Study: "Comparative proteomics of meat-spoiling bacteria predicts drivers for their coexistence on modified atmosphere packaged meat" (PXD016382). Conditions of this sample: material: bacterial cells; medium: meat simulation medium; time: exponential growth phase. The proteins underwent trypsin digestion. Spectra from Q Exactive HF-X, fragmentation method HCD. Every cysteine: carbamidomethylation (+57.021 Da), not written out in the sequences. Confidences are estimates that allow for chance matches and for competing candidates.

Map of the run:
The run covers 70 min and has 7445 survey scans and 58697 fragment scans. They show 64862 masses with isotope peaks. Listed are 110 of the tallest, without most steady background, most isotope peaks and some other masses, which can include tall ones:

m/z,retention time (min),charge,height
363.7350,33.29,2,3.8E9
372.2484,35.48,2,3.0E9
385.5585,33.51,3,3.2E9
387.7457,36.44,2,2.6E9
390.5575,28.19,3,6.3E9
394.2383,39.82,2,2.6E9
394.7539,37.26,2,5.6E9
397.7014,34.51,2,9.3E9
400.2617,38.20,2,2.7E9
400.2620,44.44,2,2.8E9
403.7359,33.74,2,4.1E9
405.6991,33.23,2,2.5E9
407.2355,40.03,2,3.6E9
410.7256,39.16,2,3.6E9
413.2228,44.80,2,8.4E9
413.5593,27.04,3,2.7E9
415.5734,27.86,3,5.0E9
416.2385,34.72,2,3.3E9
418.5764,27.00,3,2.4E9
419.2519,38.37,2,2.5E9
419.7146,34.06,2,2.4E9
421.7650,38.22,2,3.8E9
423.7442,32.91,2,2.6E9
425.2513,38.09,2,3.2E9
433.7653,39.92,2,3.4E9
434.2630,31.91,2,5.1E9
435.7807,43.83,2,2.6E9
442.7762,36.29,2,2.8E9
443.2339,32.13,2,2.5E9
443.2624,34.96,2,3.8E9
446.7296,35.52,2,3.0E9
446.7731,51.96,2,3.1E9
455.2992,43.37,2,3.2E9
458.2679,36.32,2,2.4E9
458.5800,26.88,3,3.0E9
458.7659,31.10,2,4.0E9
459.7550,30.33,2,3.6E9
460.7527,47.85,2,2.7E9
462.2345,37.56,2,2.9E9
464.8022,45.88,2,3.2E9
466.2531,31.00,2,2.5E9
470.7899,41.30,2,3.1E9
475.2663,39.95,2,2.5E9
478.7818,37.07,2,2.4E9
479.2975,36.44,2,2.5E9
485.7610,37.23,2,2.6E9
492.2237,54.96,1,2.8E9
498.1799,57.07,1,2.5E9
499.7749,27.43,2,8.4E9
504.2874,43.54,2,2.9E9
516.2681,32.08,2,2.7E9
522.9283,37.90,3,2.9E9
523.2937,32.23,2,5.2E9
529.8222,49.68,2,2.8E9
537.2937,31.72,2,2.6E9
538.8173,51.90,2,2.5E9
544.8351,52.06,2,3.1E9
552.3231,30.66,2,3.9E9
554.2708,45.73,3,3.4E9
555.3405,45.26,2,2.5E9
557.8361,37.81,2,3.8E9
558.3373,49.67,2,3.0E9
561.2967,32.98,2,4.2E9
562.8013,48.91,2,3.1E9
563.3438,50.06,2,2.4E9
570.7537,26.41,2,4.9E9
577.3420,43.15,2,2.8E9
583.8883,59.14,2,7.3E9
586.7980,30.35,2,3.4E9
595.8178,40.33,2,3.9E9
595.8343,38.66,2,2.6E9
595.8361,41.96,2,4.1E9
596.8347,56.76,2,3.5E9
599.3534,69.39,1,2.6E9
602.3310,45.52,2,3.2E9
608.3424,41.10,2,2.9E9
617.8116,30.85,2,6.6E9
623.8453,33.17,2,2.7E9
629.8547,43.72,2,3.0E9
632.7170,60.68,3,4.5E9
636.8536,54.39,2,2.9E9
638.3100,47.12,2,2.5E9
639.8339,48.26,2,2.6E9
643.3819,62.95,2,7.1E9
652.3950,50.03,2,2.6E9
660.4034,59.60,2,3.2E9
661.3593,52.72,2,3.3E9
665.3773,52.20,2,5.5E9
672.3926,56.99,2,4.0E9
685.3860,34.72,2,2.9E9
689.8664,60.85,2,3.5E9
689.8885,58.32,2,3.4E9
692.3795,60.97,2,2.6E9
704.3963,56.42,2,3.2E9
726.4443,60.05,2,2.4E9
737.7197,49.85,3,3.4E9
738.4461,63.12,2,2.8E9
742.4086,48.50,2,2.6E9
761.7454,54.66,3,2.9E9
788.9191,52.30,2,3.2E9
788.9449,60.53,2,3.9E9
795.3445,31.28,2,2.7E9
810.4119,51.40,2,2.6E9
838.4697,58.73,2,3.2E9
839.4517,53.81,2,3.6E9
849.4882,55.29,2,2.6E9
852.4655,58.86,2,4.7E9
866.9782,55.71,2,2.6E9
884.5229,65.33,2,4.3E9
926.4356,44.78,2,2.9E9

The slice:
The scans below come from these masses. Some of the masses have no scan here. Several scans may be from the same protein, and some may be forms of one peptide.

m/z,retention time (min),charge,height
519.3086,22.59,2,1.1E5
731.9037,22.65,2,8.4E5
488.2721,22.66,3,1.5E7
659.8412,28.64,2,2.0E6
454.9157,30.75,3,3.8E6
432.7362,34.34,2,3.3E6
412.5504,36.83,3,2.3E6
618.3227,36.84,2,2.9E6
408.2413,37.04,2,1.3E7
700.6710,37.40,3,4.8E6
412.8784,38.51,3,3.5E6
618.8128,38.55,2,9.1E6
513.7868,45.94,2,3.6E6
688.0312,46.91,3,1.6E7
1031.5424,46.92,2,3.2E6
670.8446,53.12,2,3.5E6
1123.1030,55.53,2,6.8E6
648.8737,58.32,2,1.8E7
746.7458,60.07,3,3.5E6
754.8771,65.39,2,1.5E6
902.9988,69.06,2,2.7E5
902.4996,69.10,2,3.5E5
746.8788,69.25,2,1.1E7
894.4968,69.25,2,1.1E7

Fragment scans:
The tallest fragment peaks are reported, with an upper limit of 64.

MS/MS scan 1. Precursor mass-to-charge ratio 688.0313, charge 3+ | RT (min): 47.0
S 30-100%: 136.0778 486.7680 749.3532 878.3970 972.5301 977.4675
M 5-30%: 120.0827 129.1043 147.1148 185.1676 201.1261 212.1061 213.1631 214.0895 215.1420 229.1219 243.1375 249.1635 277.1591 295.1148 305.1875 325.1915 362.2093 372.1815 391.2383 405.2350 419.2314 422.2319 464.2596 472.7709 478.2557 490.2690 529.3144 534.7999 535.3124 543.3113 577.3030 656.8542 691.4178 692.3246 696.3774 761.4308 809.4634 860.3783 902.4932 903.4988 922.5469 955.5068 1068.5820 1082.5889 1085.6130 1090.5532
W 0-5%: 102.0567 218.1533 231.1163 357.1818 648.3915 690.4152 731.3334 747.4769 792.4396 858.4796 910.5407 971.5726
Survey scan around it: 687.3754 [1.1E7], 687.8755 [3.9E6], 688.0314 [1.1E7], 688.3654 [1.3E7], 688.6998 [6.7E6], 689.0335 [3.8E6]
Peak identities:
ion	m/z
y1 +K	147.1148
y2 +A	218.1533
y3 +S	305.1875
y4 +G	362.2093
y5 +G	419.2314
y6 +A	490.2690
y7 +S	577.3030
y8 +D	692.3246
y9 +G	749.3532
y10 +E	878.3970
y11 +V	977.4675
y12 +L	1090.5532
b2 +NP	212.1061
b3 +L	325.1915
b6 +KNE	696.3774
b7 +L	809.4634
b7²⁺	405.2350
b8 +Y	972.5301
b8²⁺	486.7680
b9 +L	1085.6130
b9²⁺	543.3113
y1-H2O	129.1043
y2-NH3	201.1261
b7-NH3	792.4396
b8-NH3	955.5068
b8-NH3²⁺	478.2557
b9-NH3	1068.5820
b9-NH3²⁺	534.7999
int LV-CO	185.1676
int LV	213.1631
int EL-CO	215.1420
int VE	229.1219
int EL	243.1375
int LY-CO	249.1635
int LY	277.1591
int NEL	357.1818
imm(E)	102.0567
imm(Y)	136.0778
Call: NPLKNELYLVEGDSAGGSAK, probability 99%
From: DNA topoisomerase 4 subunit B (parE, A0A1D2L0P2)
Apparently also in the isolation window: FM[+15.9949]GDYVILSTSK (2+), giving b2 295.1148, y4 422.2319, y5 535.3124, y7 747.4769, y8 910.5407, y10 1082.5889

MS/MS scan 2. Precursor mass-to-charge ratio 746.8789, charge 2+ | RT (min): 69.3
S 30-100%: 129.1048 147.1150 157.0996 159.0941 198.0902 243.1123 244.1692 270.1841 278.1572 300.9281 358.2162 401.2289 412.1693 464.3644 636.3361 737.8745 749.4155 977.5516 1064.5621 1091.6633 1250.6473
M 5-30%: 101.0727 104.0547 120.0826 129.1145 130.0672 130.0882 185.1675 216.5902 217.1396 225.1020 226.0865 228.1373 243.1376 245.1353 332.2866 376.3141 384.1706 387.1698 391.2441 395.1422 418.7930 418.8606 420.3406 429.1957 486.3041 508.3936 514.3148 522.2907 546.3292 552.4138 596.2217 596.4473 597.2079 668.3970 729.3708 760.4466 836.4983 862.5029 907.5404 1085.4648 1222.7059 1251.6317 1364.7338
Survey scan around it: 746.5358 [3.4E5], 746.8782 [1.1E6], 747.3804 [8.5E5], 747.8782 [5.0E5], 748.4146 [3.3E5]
Peak identities:
ion	m/z
y1 +K	147.1150
y2 +M	278.1572
y3 +L	391.2441
y4 +M	522.2907
y5 +N	636.3361
y6 +L	749.4155
y7 +I	862.5029
y9 +SD	1064.5621
y10 +W	1250.6473
b2 +QN	243.1123
b3 +W	429.1957
y1-H2O	129.1048
y1-NH3	130.0882
b2-H2O	225.1020
b2-NH3	226.0865
b3-NH3	412.1693
a1	101.0727
prec-H2O²⁺	737.8745
imm(M)	104.0547
imm(W)	159.0941
Call: QNWSDILNMLMK, probability 99%
From: DNA-directed DNA polymerase (dnaX, A0A2X0R161)

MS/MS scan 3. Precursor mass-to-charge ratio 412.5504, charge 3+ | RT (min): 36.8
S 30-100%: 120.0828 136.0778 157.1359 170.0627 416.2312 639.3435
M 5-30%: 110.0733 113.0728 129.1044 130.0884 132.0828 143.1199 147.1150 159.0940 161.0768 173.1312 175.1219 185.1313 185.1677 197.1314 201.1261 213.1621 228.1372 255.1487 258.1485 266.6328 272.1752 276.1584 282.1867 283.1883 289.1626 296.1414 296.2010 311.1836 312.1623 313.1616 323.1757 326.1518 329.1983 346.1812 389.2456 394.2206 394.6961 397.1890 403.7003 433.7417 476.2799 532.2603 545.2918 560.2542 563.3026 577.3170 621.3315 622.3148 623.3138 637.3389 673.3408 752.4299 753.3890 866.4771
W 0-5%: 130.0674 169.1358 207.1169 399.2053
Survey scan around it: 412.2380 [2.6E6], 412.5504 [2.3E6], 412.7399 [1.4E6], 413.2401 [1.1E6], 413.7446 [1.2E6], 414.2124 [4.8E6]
Peak identities:
ion	m/z
y1 +R	175.1219
y2 +P	272.1752
y3 +G	329.1983
y4 +S	416.2312
y5 +F	563.3026
b3 +TSH	326.1518
b4 +A	397.1890
b5 +Y	560.2542
b6 +L	673.3408
y2-NH3	255.1487
y4-NH3	399.2053
y5-H2O	545.2918
a5	532.2603
int SHA	296.1414
imm(H)	110.0733
imm(F)	120.0828
imm(Y)	136.0778
Call: TSHAYLFSGPR, probability 99%
From: DNA-directed DNA polymerase (dnaX, A0A2X0R161)

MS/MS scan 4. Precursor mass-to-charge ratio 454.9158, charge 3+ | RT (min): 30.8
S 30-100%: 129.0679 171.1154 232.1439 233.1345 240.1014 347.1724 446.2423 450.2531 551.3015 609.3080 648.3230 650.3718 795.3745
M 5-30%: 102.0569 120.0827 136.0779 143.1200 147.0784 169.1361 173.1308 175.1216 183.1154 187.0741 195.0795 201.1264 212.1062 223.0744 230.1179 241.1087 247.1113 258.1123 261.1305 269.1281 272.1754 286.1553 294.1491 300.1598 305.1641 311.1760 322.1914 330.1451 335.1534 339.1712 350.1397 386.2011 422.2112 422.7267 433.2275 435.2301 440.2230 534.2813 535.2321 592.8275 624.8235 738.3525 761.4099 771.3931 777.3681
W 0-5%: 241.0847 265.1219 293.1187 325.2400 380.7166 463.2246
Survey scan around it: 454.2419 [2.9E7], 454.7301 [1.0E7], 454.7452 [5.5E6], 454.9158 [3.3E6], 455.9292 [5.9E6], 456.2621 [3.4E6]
Peak identities: none
Call: none found

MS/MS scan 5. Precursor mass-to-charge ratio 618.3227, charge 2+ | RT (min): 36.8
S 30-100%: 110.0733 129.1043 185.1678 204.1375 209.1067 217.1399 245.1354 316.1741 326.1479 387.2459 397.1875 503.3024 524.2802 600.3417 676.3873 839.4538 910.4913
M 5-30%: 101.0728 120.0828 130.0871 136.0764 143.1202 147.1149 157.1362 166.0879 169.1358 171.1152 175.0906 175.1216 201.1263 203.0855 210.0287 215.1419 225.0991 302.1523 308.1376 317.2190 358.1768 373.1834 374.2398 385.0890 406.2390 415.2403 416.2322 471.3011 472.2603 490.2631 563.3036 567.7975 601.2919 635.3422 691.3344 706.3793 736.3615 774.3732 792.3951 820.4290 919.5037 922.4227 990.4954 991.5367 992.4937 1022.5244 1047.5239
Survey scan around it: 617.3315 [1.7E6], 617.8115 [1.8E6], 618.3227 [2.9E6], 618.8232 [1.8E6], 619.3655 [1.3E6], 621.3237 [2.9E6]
The same neutral mass as scan 3, in a different charge state and at about the same time. The peaks in common include scan 3's b3, b4, y1, y4 and y5.
Peak identities:
ion	m/z
y1 +R	175.1216
y4 +SGP	416.2322
y5 +F	563.3036
y6 +L	676.3873
y7 +Y	839.4538
y8 +A	910.4913
y9²⁺ +H	524.2802
y10²⁺ +S	567.7975
b3 +TSH	326.1479
b4 +A	397.1875
b3-H2O	308.1376
imm(H)	110.0733
imm(F)	120.0828
imm(Y)	136.0764
Call: TSHAYLFSGPR, probability 99%
From: DNA-directed DNA polymerase (dnaX, A0A2X0R161)

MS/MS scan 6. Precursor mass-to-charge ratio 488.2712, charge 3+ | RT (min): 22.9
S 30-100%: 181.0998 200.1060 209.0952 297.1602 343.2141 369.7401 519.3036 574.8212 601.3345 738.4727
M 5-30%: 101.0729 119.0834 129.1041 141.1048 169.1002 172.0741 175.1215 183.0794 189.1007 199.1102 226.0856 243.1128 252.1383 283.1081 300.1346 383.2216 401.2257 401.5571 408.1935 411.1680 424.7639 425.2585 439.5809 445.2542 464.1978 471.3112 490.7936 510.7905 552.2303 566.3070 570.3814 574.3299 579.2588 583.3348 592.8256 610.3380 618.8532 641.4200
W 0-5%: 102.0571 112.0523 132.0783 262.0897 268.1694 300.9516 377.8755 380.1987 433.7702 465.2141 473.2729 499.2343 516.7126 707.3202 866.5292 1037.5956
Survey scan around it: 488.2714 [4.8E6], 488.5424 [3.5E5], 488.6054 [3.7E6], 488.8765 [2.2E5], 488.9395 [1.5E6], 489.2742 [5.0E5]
Peak identities:
ion	m/z
y1 +R	175.1215
y3 +PA	343.2141
y4 +K	471.3112
y5 +V	570.3814
y6 +A	641.4200
y7 +P	738.4727
y7²⁺	369.7401
y8 +Q	866.5292
y8²⁺	433.7702
y9²⁺ +N	490.7936
y10 +G	1037.5956
y10²⁺	519.3036
y11²⁺ +Q	583.3348
y12²⁺ +A	618.8532
y13³⁺ +P	445.2542
y8-NH3²⁺	425.2585
y10-NH3²⁺	510.7905
y11-NH3²⁺	574.8212
y12-NH3²⁺	610.3380
b2-H2O	209.0952
b4-H2O	408.1935
b5-H2O	465.2141
b6-H2O	579.2588
b7-H2O	707.3202
a1	102.0571
a2	199.1102
int PA-CO	141.1048
int PA	169.1002
int GN	172.0741
int AQ	200.1060
int NQ	243.1128
int PAV	268.1694
int PAQ	297.1602
int QGN	300.1346
imm(Q)	101.0729
Call: EPAQGNQPAVKPAR, probability 99%
From: DNA-directed DNA polymerase (dnaX, A0A2X0R161)

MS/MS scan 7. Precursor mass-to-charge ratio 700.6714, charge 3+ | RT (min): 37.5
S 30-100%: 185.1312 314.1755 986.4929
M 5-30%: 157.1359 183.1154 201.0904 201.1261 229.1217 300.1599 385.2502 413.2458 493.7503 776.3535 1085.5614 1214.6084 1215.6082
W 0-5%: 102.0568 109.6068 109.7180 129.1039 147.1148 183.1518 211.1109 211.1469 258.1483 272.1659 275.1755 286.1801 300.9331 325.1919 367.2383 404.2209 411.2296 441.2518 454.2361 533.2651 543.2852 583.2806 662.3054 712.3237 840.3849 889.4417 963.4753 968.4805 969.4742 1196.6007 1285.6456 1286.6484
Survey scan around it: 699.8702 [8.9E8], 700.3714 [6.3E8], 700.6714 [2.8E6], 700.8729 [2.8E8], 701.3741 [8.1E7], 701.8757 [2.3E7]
Peak identities: none
Call: unassigned

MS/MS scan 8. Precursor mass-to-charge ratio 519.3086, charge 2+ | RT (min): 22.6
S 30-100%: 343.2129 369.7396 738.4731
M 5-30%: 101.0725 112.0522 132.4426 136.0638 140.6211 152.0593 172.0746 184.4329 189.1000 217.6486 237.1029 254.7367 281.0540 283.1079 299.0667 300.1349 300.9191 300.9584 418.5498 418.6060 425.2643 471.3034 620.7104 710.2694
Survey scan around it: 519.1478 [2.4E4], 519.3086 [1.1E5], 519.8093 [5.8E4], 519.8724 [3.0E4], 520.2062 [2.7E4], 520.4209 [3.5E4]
Against scan 6, the neutral mass is about 425.19 Da lighter. The peaks in common include scan 6's y3, y7 and y7²⁺.
Peak identities:
ion	m/z
y3 +PAR	343.2129
y7	738.4731
y7²⁺	369.7396
b2 +GN	172.0746
b3 +Q	300.1349
b3-NH3	283.1079
imm(Q)	101.0725
Call: GNQPAVKPAR, probability 65%
From: DNA-directed DNA polymerase (dnaX, A0A2X0R161), if the peptide is right

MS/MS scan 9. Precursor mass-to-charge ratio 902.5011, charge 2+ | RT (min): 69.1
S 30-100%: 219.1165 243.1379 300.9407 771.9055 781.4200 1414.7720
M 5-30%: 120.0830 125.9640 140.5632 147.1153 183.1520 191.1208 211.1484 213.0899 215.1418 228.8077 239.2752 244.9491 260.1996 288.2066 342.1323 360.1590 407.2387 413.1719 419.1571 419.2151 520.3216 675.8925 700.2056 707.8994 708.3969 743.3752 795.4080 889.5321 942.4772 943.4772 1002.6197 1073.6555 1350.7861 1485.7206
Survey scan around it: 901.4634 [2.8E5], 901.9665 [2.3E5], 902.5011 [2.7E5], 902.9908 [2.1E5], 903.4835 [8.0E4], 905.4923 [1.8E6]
Peak identities:
ion	m/z
y1 +K	147.1153
y2 +I	260.1996
y3 +M[+15.9949]	407.2387
y4 +L	520.3216
y7 +QQL	889.5321
y8 +L	1002.6197
y9 +A	1073.6555
y12 +PDE	1414.7720
y12²⁺	707.8994
b2 +IE	243.1379
y12-CH4SO	1350.7861
y12-CH4SO²⁺	675.8925
a2	215.1418
int PDE	342.1323
int FPD	360.1590
int PDEA	413.1719
imm(F)	120.0830
y12²⁺ iso1	708.3969
Call: IEFPDEALQQLLM[+15.9949]IK, probability 90%
From: GntR family transcriptional regulator (gmuR, A0A1D2KFS1)

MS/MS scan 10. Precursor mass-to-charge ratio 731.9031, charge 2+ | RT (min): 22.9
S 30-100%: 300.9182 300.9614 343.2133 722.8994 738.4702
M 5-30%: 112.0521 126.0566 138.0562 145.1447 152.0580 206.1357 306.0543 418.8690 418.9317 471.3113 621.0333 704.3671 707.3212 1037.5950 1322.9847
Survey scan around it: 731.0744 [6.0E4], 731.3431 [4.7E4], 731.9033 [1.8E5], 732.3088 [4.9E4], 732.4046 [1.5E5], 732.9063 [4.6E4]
Same neutral mass as scan 6, at another charge and at about the same time. Recurring here: scan 6's y3, y4, y7 and y10.
Peak identities:
ion	m/z
y3 +PAR	343.2133
y4 +K	471.3113
y7 +PAV	738.4702
y10 +GNQ	1037.5950
b7-H2O	707.3212
prec-H2O²⁺	722.8994
Call: EPAQGNQPAVKPAR, probability 90%
From: DNA-directed DNA polymerase (dnaX, A0A2X0R161)

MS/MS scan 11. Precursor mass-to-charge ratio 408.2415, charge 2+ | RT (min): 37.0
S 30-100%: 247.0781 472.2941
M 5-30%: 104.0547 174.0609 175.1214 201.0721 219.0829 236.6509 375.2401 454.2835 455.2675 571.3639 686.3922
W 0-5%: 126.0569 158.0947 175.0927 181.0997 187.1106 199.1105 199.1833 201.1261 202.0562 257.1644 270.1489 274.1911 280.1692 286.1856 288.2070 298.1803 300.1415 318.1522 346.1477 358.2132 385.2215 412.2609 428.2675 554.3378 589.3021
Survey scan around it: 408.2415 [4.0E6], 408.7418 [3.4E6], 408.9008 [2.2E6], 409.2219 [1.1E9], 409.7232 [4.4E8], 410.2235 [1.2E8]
Peak identities:
ion	m/z
y1 +R	175.1214
y2 +I	288.2070
y5 +ADD	589.3021
y1-NH3	158.0947
y3-H2O	385.2215
a2	199.1833
Call: LIADDIR, probability 90%
From: GntR family transcriptional regulator (gmuR, A0A1D2KFS1)

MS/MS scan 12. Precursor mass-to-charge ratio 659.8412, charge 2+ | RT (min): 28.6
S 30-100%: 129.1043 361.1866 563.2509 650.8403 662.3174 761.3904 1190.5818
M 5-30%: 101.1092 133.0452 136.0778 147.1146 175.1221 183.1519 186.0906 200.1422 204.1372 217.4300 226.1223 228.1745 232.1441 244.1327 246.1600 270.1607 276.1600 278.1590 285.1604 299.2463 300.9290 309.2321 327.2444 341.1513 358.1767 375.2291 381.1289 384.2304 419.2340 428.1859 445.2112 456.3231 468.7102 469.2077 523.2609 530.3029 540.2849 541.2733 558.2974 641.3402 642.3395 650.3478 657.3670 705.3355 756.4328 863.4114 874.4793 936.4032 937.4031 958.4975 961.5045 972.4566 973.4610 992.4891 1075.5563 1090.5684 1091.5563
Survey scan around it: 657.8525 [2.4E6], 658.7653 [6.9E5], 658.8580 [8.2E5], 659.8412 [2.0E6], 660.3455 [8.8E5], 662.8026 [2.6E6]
Peak identities:
ion	m/z
y1 +R	175.1221
y2 +G	232.1441
y3 +E	361.1866
y5 +SD	563.2509
y6 +V	662.3174
y7 +V	761.3904
y8 +I	874.4793
y9 +S	961.5045
y10 +N	1075.5563
y11 +D	1190.5818
b2 +KD	244.1327
b3 +N	358.1767
b4 +S	445.2112
b5 +I	558.2974
b6 +V	657.3670
b7 +V	756.4328
b9 +SD	958.4975
b2-H2O	226.1223
b3-NH3	341.1513
b4-NH3	428.1859
b5-H2O	540.2849
b5-NH3	541.2733
a1	101.1092
a5	530.3029
prec-H2O²⁺	650.8403
Call: KDNSIVVSDEGR, probability 99%
From: DNA topoisomerase 4 subunit B (parE, A0A1D2L0P2)

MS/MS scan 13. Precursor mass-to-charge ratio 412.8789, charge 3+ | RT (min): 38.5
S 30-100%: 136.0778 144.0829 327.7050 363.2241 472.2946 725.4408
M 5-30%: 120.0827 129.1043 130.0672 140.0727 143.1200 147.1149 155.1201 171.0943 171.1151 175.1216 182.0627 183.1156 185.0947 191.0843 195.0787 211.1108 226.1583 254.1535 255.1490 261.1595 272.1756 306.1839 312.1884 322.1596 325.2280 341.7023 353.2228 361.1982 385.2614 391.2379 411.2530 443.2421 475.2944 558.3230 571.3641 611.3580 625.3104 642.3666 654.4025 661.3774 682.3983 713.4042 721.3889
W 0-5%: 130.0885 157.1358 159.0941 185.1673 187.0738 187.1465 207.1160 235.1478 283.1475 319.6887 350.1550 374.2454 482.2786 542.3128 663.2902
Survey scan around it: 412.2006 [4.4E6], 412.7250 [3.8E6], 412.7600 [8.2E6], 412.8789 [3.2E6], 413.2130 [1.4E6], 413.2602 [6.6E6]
Peak identities:
ion	m/z
y1 +R	175.1216
y3 +VH	411.2530
y4 +F	558.3230
y5 +Y	721.3889
y5²⁺	361.1982
imm(F)	120.0827
imm(Y)	136.0778
Call: ETDAVYFVHR, probability 90%
From: GntR family transcriptional regulator (gmuR, A0A1D2KFS1)

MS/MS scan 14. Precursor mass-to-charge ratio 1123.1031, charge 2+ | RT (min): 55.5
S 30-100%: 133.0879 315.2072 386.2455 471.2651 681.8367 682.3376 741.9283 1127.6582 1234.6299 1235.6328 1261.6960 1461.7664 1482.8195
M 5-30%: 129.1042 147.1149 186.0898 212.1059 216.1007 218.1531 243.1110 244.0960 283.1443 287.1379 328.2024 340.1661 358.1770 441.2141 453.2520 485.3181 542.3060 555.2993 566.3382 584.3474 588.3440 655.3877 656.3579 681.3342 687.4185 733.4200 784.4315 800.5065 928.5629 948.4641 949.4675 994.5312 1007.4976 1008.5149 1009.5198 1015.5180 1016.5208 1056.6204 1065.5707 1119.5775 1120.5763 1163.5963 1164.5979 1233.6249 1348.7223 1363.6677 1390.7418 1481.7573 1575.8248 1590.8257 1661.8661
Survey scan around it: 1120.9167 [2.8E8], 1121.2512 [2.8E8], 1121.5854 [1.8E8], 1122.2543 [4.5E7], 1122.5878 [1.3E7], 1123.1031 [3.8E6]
Peak identities:
ion	m/z
y1 +K	147.1149
y9	994.5312
y10 +A	1065.5707
y12 +PV	1261.6960
y13 +E	1390.7418
y14 +A	1461.7664
y15 +E	1590.8257
y16 +A	1661.8661
b2 +SQ	216.1007
b3 +A	287.1379
b4 +A	358.1770
b5 +L	471.2651
b6 +L	584.3474
b7 +A	655.3877
b8 +E	784.4315
y1-H2O	129.1042
b4-H2O	340.1661
b5-H2O	453.2520
b6-H2O	566.3382
Call: SQAALLAEAEPVAASDQSFVIK, probability 99%
From: DNA-directed DNA polymerase (dnaX, A0A2X0R161)

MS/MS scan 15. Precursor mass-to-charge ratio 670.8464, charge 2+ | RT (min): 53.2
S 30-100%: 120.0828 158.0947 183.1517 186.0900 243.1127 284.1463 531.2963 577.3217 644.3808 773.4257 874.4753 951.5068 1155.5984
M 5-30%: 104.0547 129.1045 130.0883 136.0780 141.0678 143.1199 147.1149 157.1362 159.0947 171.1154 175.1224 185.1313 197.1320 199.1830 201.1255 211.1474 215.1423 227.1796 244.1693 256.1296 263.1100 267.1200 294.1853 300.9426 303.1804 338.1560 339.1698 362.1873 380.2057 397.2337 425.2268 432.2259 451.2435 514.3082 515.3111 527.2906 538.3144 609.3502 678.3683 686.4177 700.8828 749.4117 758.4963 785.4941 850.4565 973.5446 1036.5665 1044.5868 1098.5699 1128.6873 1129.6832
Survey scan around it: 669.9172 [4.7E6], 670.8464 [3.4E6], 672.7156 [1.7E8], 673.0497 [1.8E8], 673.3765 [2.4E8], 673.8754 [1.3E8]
Peak identities:
ion	m/z
y1 +K	147.1149
y2 +F	294.1853
y4 +PW	577.3217
y5 +T	678.3683
y6 +A	749.4117
y7 +T	850.4565
y8 +T	951.5068
y9 +F	1098.5699
y10 +G	1155.5984
b2 +NA	186.0900
b3 +G	243.1127
y1-H2O	129.1045
y1-NH3	130.0883
a2	158.0947
imm(F)	120.0828
imm(W)	159.0947
Call: NAGFTTATPWFK, probability 99%
From: oligo-1,6-glucosidase (CNY62_08285, A0A1D2LX56)

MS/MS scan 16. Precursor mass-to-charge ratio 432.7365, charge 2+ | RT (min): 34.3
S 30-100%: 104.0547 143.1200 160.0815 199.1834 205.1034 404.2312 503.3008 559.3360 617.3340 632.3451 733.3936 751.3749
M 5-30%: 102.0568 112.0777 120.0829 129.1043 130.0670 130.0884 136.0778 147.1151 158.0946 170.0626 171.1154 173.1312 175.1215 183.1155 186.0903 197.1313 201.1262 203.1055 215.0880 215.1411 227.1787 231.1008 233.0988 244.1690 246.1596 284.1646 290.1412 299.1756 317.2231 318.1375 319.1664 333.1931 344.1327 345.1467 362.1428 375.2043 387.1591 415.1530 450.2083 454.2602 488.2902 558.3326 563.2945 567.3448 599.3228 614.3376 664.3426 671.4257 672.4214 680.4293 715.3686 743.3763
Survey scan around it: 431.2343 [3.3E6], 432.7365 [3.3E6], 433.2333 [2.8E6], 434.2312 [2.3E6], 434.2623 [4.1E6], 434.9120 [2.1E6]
Peak identities:
ion	m/z
y1 +K	147.1151
y3 +GD	319.1664
y4 +M	450.2083
y5 +L	563.2945
y6 +T	664.3426
y7 +S	751.3749
b2 +IS	201.1262
y1-H2O	129.1043
y1-NH3	130.0884
b2-H2O	183.1155
b3-H2O	284.1646
a2	173.1312
imm(M)	104.0547
Call: ISTLMGDK, probability 99%
From: DNA topoisomerase 4 subunit B (parE, A0A1D2L0P2)

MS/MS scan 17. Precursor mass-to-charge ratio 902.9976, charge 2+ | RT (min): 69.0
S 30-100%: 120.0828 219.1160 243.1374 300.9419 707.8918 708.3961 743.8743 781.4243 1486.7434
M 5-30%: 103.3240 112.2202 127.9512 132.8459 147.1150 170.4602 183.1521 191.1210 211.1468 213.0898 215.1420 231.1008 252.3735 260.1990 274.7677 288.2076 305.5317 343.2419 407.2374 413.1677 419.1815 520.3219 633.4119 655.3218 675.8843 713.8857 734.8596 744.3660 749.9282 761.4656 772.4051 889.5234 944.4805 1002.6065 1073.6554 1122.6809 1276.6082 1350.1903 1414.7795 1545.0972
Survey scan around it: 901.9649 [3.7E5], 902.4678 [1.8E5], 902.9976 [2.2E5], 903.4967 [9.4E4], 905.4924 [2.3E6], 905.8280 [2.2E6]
Peak identities:
ion	m/z
y1 +K	147.1150
y2 +I	260.1990
y3 +M[+15.9949]	407.2374
y4 +L	520.3219
y5 +L	633.4119
y6 +Q	761.4656
y7 +Q	889.5234
y8 +L	1002.6065
y9 +A	1073.6554
y12 +PDE	1414.7795
y12²⁺	707.8918
y13²⁺ +F	781.4243
b2 +IE	243.1374
y13-H2O²⁺	772.4051
a2	215.1420
int PDEA	413.1677
imm(F)	120.0828
y12²⁺ iso1	708.3961
Call: IEFPDEALQQLLM[+15.9949]IK via the M+1 peak, probability 99%
From: GntR family transcriptional regulator (gmuR, A0A1D2KFS1)

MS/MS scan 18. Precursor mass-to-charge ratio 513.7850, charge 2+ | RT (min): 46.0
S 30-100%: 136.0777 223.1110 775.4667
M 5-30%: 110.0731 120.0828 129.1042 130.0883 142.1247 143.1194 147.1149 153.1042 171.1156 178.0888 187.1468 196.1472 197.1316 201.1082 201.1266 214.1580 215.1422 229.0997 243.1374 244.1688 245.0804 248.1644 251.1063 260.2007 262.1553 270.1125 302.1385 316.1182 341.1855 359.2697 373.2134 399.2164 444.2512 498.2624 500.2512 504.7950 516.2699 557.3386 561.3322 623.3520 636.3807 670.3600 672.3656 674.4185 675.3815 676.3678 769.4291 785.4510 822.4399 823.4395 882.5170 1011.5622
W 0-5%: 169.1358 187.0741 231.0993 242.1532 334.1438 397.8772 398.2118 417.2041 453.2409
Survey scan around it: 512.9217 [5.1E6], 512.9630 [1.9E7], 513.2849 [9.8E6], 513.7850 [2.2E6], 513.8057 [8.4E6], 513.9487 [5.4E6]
Peak identities:
ion	m/z
y1 +K	147.1149
y2 +I	260.2007
y3 +V	359.2697
y5 +SD	561.3322
y6 +I	674.4185
y7 +T	775.4667
b2 +SY	251.1063
y1-H2O	129.1042
y1-NH3	130.0883
b3-H2O	334.1438
a2	223.1110
int TI-CO	187.1468
int TI-H2O	197.1316
int IS	201.1266
int TI	215.1422
int SDV	302.1385
int TISD	417.2041
imm(Y)	136.0777
Call: SYTISDVIK via the M+1 peak, probability 90%
From: GntR family transcriptional regulator (gmuR, A0A1D2KFS1)

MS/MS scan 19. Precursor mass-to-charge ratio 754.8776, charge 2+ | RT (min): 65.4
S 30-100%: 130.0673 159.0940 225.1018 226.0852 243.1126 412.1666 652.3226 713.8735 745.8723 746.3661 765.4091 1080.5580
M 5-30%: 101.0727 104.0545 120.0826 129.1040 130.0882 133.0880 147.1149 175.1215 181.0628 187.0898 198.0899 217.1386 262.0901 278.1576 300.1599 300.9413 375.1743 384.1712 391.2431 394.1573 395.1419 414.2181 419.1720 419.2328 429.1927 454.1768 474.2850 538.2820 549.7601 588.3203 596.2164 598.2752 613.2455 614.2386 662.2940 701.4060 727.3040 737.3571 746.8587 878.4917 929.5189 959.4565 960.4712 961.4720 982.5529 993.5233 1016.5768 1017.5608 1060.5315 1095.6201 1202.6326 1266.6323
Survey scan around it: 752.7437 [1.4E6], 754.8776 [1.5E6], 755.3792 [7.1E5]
Relative to scan 2, this peptide measures about 16.00 Da heavier. The peaks in common include that scan's b2, b3, y1, y2 and y3. Shifted by that mass: that scan's y4 to 538.2820, y5 to 652.3226, y6 to 765.4091, y7 to 878.4917, y9 to 1080.5580.
Peak identities:
ion	m/z
y1 +K	147.1149
y2 +M	278.1576
y3 +L	391.2431
y4 +M[+15.9949]	538.2820
y5 +N	652.3226
y6 +L	765.4091
y7 +I	878.4917
y8 +D	993.5233
y9 +S	1080.5580
y10 +W	1266.6323
b2 +QN	243.1126
b3 +W	429.1927
y1-H2O	129.1040
y1-NH3	130.0882
y6-CH4SO	701.4060
y8-CH4SO	929.5189
y10-CH4SO	1202.6326
b2-H2O	225.1018
b2-NH3	226.0852
b3-NH3	412.1666
b5-H2O	613.2455
b5-NH3	614.2386
b6-NH3	727.3040
a1	101.0727
prec-H2O²⁺	745.8723
prec-NH3²⁺	746.3661
int NM[+15.9949]	262.0901
int LNM[+15.9949]	375.1743
imm(M)	104.0545
imm(W)	159.0940
Call: QNWSDILNM[+15.9949]LMK, probability 99%
From: DNA-directed DNA polymerase (dnaX, A0A2X0R161)

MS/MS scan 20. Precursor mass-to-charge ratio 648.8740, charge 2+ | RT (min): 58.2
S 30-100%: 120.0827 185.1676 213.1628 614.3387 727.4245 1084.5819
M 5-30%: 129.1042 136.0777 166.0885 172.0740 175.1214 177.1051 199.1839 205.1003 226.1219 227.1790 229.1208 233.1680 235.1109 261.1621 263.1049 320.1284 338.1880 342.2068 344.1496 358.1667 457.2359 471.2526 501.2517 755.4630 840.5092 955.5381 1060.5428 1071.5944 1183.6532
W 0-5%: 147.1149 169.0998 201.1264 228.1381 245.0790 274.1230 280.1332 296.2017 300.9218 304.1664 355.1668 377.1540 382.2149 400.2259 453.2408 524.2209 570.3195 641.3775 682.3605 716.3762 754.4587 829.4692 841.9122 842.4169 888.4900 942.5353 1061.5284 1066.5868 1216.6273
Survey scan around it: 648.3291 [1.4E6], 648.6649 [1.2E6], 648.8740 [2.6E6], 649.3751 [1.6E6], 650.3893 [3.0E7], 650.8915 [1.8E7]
Peak identities:
ion	m/z
y1 +R	175.1214
y2 +Y	338.1880
y3 +Y	501.2517
y4 +L	614.3387
y5 +L	727.4245
y6 +L	840.5092
y7 +D	955.5381
y8 +E	1084.5819
y9 +V	1183.6532
b2 +LV	213.1628
b3 +E	342.2068
b4 +D	457.2359
b5 +L	570.3195
a2	185.1676
int LL-CO	199.1839
int VE-CO	201.1264
int LL	227.1790
int VE	229.1208
int ED	245.0790
int VED	344.1496
int EDL	358.1667
int EDLL	471.2526
imm(Y)	136.0777
Call: LVEDLLLYYR, probability 99%
From: DNA-directed DNA polymerase (dnaX, A0A2X0R161)

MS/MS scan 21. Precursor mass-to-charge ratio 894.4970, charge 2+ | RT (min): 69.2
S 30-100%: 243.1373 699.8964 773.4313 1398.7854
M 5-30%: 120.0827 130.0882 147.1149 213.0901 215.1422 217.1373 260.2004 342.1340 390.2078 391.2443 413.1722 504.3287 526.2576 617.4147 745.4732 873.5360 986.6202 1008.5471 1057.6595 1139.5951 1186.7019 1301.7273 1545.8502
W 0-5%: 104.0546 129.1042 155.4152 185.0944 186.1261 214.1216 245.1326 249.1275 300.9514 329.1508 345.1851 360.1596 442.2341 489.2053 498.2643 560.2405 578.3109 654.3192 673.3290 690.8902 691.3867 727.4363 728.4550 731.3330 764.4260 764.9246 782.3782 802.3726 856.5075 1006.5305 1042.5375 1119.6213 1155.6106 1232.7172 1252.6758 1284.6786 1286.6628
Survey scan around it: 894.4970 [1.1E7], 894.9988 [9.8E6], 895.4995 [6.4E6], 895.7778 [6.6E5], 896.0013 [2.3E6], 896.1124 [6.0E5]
Compared with scan 9, this peptide measures about 16.01 Da lighter. The peaks in common include scan 9's b2, y1 and y2. Moved by the same mass, divided by the ion's charge: scan 9's y7 to 873.5360, y8 to 986.6202, y9 to 1057.6595, y12 to 1398.7854, y12²⁺ to 699.8964.
Peak identities:
ion	m/z
y1 +K	147.1149
y2 +I	260.2004
y3 +M	391.2443
y4 +L	504.3287
y5 +L	617.4147
y6 +Q	745.4732
y7 +Q	873.5360
y8 +L	986.6202
y9 +A	1057.6595
y10 +E	1186.7019
y11 +D	1301.7273
y12 +P	1398.7854
y12²⁺	699.8964
y13 +F	1545.8502
y13²⁺	773.4313
b2 +IE	243.1373
b3 +F	390.2078
b6 +PDE	731.3330
b7 +A	802.3726
y1-H2O	129.1042
y1-NH3	130.0882
y7-NH3	856.5075
y12-H2O²⁺	690.8902
y12-NH3²⁺	691.3867
y13-H2O²⁺	764.4260
y13-NH3²⁺	764.9246
a2	215.1422
int PD-CO	185.0944
int PD	213.0901
int FP-CO	217.1373
int FP	245.1326
int PDE	342.1340
int FPD	360.1596
int PDEA	413.1722
int EALQ	442.2341
int EFPD	489.2053
int PDEAL	526.2576
int PDEALQ	654.3192
imm(M)	104.0546
imm(F)	120.0827
Call: IEFPDEALQQLLMIK, probability 99%
From: GntR family transcriptional regulator (gmuR, A0A1D2KFS1)

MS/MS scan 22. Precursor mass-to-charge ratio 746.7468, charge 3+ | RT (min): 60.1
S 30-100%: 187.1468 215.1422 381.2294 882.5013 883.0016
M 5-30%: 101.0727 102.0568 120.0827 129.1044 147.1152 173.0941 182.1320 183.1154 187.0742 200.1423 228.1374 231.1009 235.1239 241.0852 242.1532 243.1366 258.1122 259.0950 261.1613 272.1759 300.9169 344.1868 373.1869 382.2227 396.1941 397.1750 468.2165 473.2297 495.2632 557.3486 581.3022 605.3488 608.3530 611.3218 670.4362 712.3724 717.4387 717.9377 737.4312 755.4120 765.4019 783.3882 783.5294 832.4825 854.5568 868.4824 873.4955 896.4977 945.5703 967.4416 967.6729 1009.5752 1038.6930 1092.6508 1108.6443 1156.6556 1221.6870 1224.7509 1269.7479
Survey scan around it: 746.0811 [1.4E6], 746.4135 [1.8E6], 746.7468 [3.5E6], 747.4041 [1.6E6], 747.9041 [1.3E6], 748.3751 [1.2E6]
Peak identities:
ion	m/z
y1 +K	147.1152
y3 +PH	381.2294
y5 +TE	611.3218
y6 +T	712.3724
y8 +LA	896.4977
y9 +I	1009.5752
y10 +F	1156.6556
y11 +I	1269.7479
y16²⁺	882.5013
b2 +TL	215.1422
b3 +E	344.1868
b4 +E	473.2297
y1-H2O	129.1044
y7-H2O	765.4019
y16-H2O²⁺	873.4955
a2	187.1468
int PPSN	396.1941
int PPSNV	495.2632
int PPSNVI	608.3530
imm(E)	102.0568
imm(F)	120.0827
y16²⁺ iso1	883.0016
Call: TLEEPPSNVIFILATTEPHK via the M+2 peak, probability 98%
From: DNA-directed DNA polymerase (dnaX, A0A2X0R161)

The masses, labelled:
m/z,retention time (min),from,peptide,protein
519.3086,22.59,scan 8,GNQPAVKPAR (uncertain),"dnaX, if the peptide is right"
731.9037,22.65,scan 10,EPAQGNQPAVKPAR,dnaX
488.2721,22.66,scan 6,EPAQGNQPAVKPAR,dnaX
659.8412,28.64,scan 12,KDNSIVVSDEGR,parE
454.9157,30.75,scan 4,no label,-
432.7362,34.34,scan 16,ISTLMGDK,parE
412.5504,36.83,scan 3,TSHAYLFSGPR,dnaX
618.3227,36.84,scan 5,TSHAYLFSGPR,dnaX
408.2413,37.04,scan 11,LIADDIR,gmuR
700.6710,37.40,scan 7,no label,-
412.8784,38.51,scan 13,ETDAVYFVHR,gmuR
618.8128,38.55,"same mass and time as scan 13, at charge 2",ETDAVYFVHR,gmuR
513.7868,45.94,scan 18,SYTISDVIK via the M+1 peak,gmuR
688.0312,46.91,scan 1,NPLKNELYLVEGDSAGGSAK,parE
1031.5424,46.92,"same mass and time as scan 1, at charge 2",NPLKNELYLVEGDSAGGSAK,parE
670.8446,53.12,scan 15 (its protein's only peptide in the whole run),NAGFTTATPWFK,"oligo-1,6-glucosidase (A0A1D2LX56) (rests on one peptide)"
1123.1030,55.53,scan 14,SQAALLAEAEPVAASDQSFVIK,dnaX
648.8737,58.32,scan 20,LVEDLLLYYR,dnaX
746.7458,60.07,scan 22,TLEEPPSNVIFILATTEPHK via the M+2 peak,dnaX
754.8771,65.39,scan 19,QNWSDILNM[+15.9949]LMK,dnaX
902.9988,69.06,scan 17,IEFPDEALQQLLM[+15.9949]IK via the M+1 peak,gmuR
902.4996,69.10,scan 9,IEFPDEALQQLLM[+15.9949]IK,gmuR
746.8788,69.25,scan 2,QNWSDILNMLMK,dnaX
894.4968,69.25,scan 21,IEFPDEALQQLLMIK,gmuR

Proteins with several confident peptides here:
- Scans 1, 12 and 16: 3 peptides of DNA topoisomerase 4 subunit B (parE, A0A1D2L0P2). These scans cover residues 67-78, 419-438 and 614-621 of its 659 residues.
- Scans 2, 3, 5, 6, 10, 14, 19, 20 and 22: 6 peptides of DNA-directed DNA polymerase (dnaX, A0A2X0R161). These scans cover residues 38-48, 144-163, 283-292, 409-422 and 459-492 of its 595 residues. Scan 8 may belong here too.
- Scans 9, 11, 13, 17, 18 and 21: 4 peptides of GntR family transcriptional regulator (gmuR, A0A1D2KFS1). These scans cover residues 6-12, 103-127 and 228-236 of its 240 residues.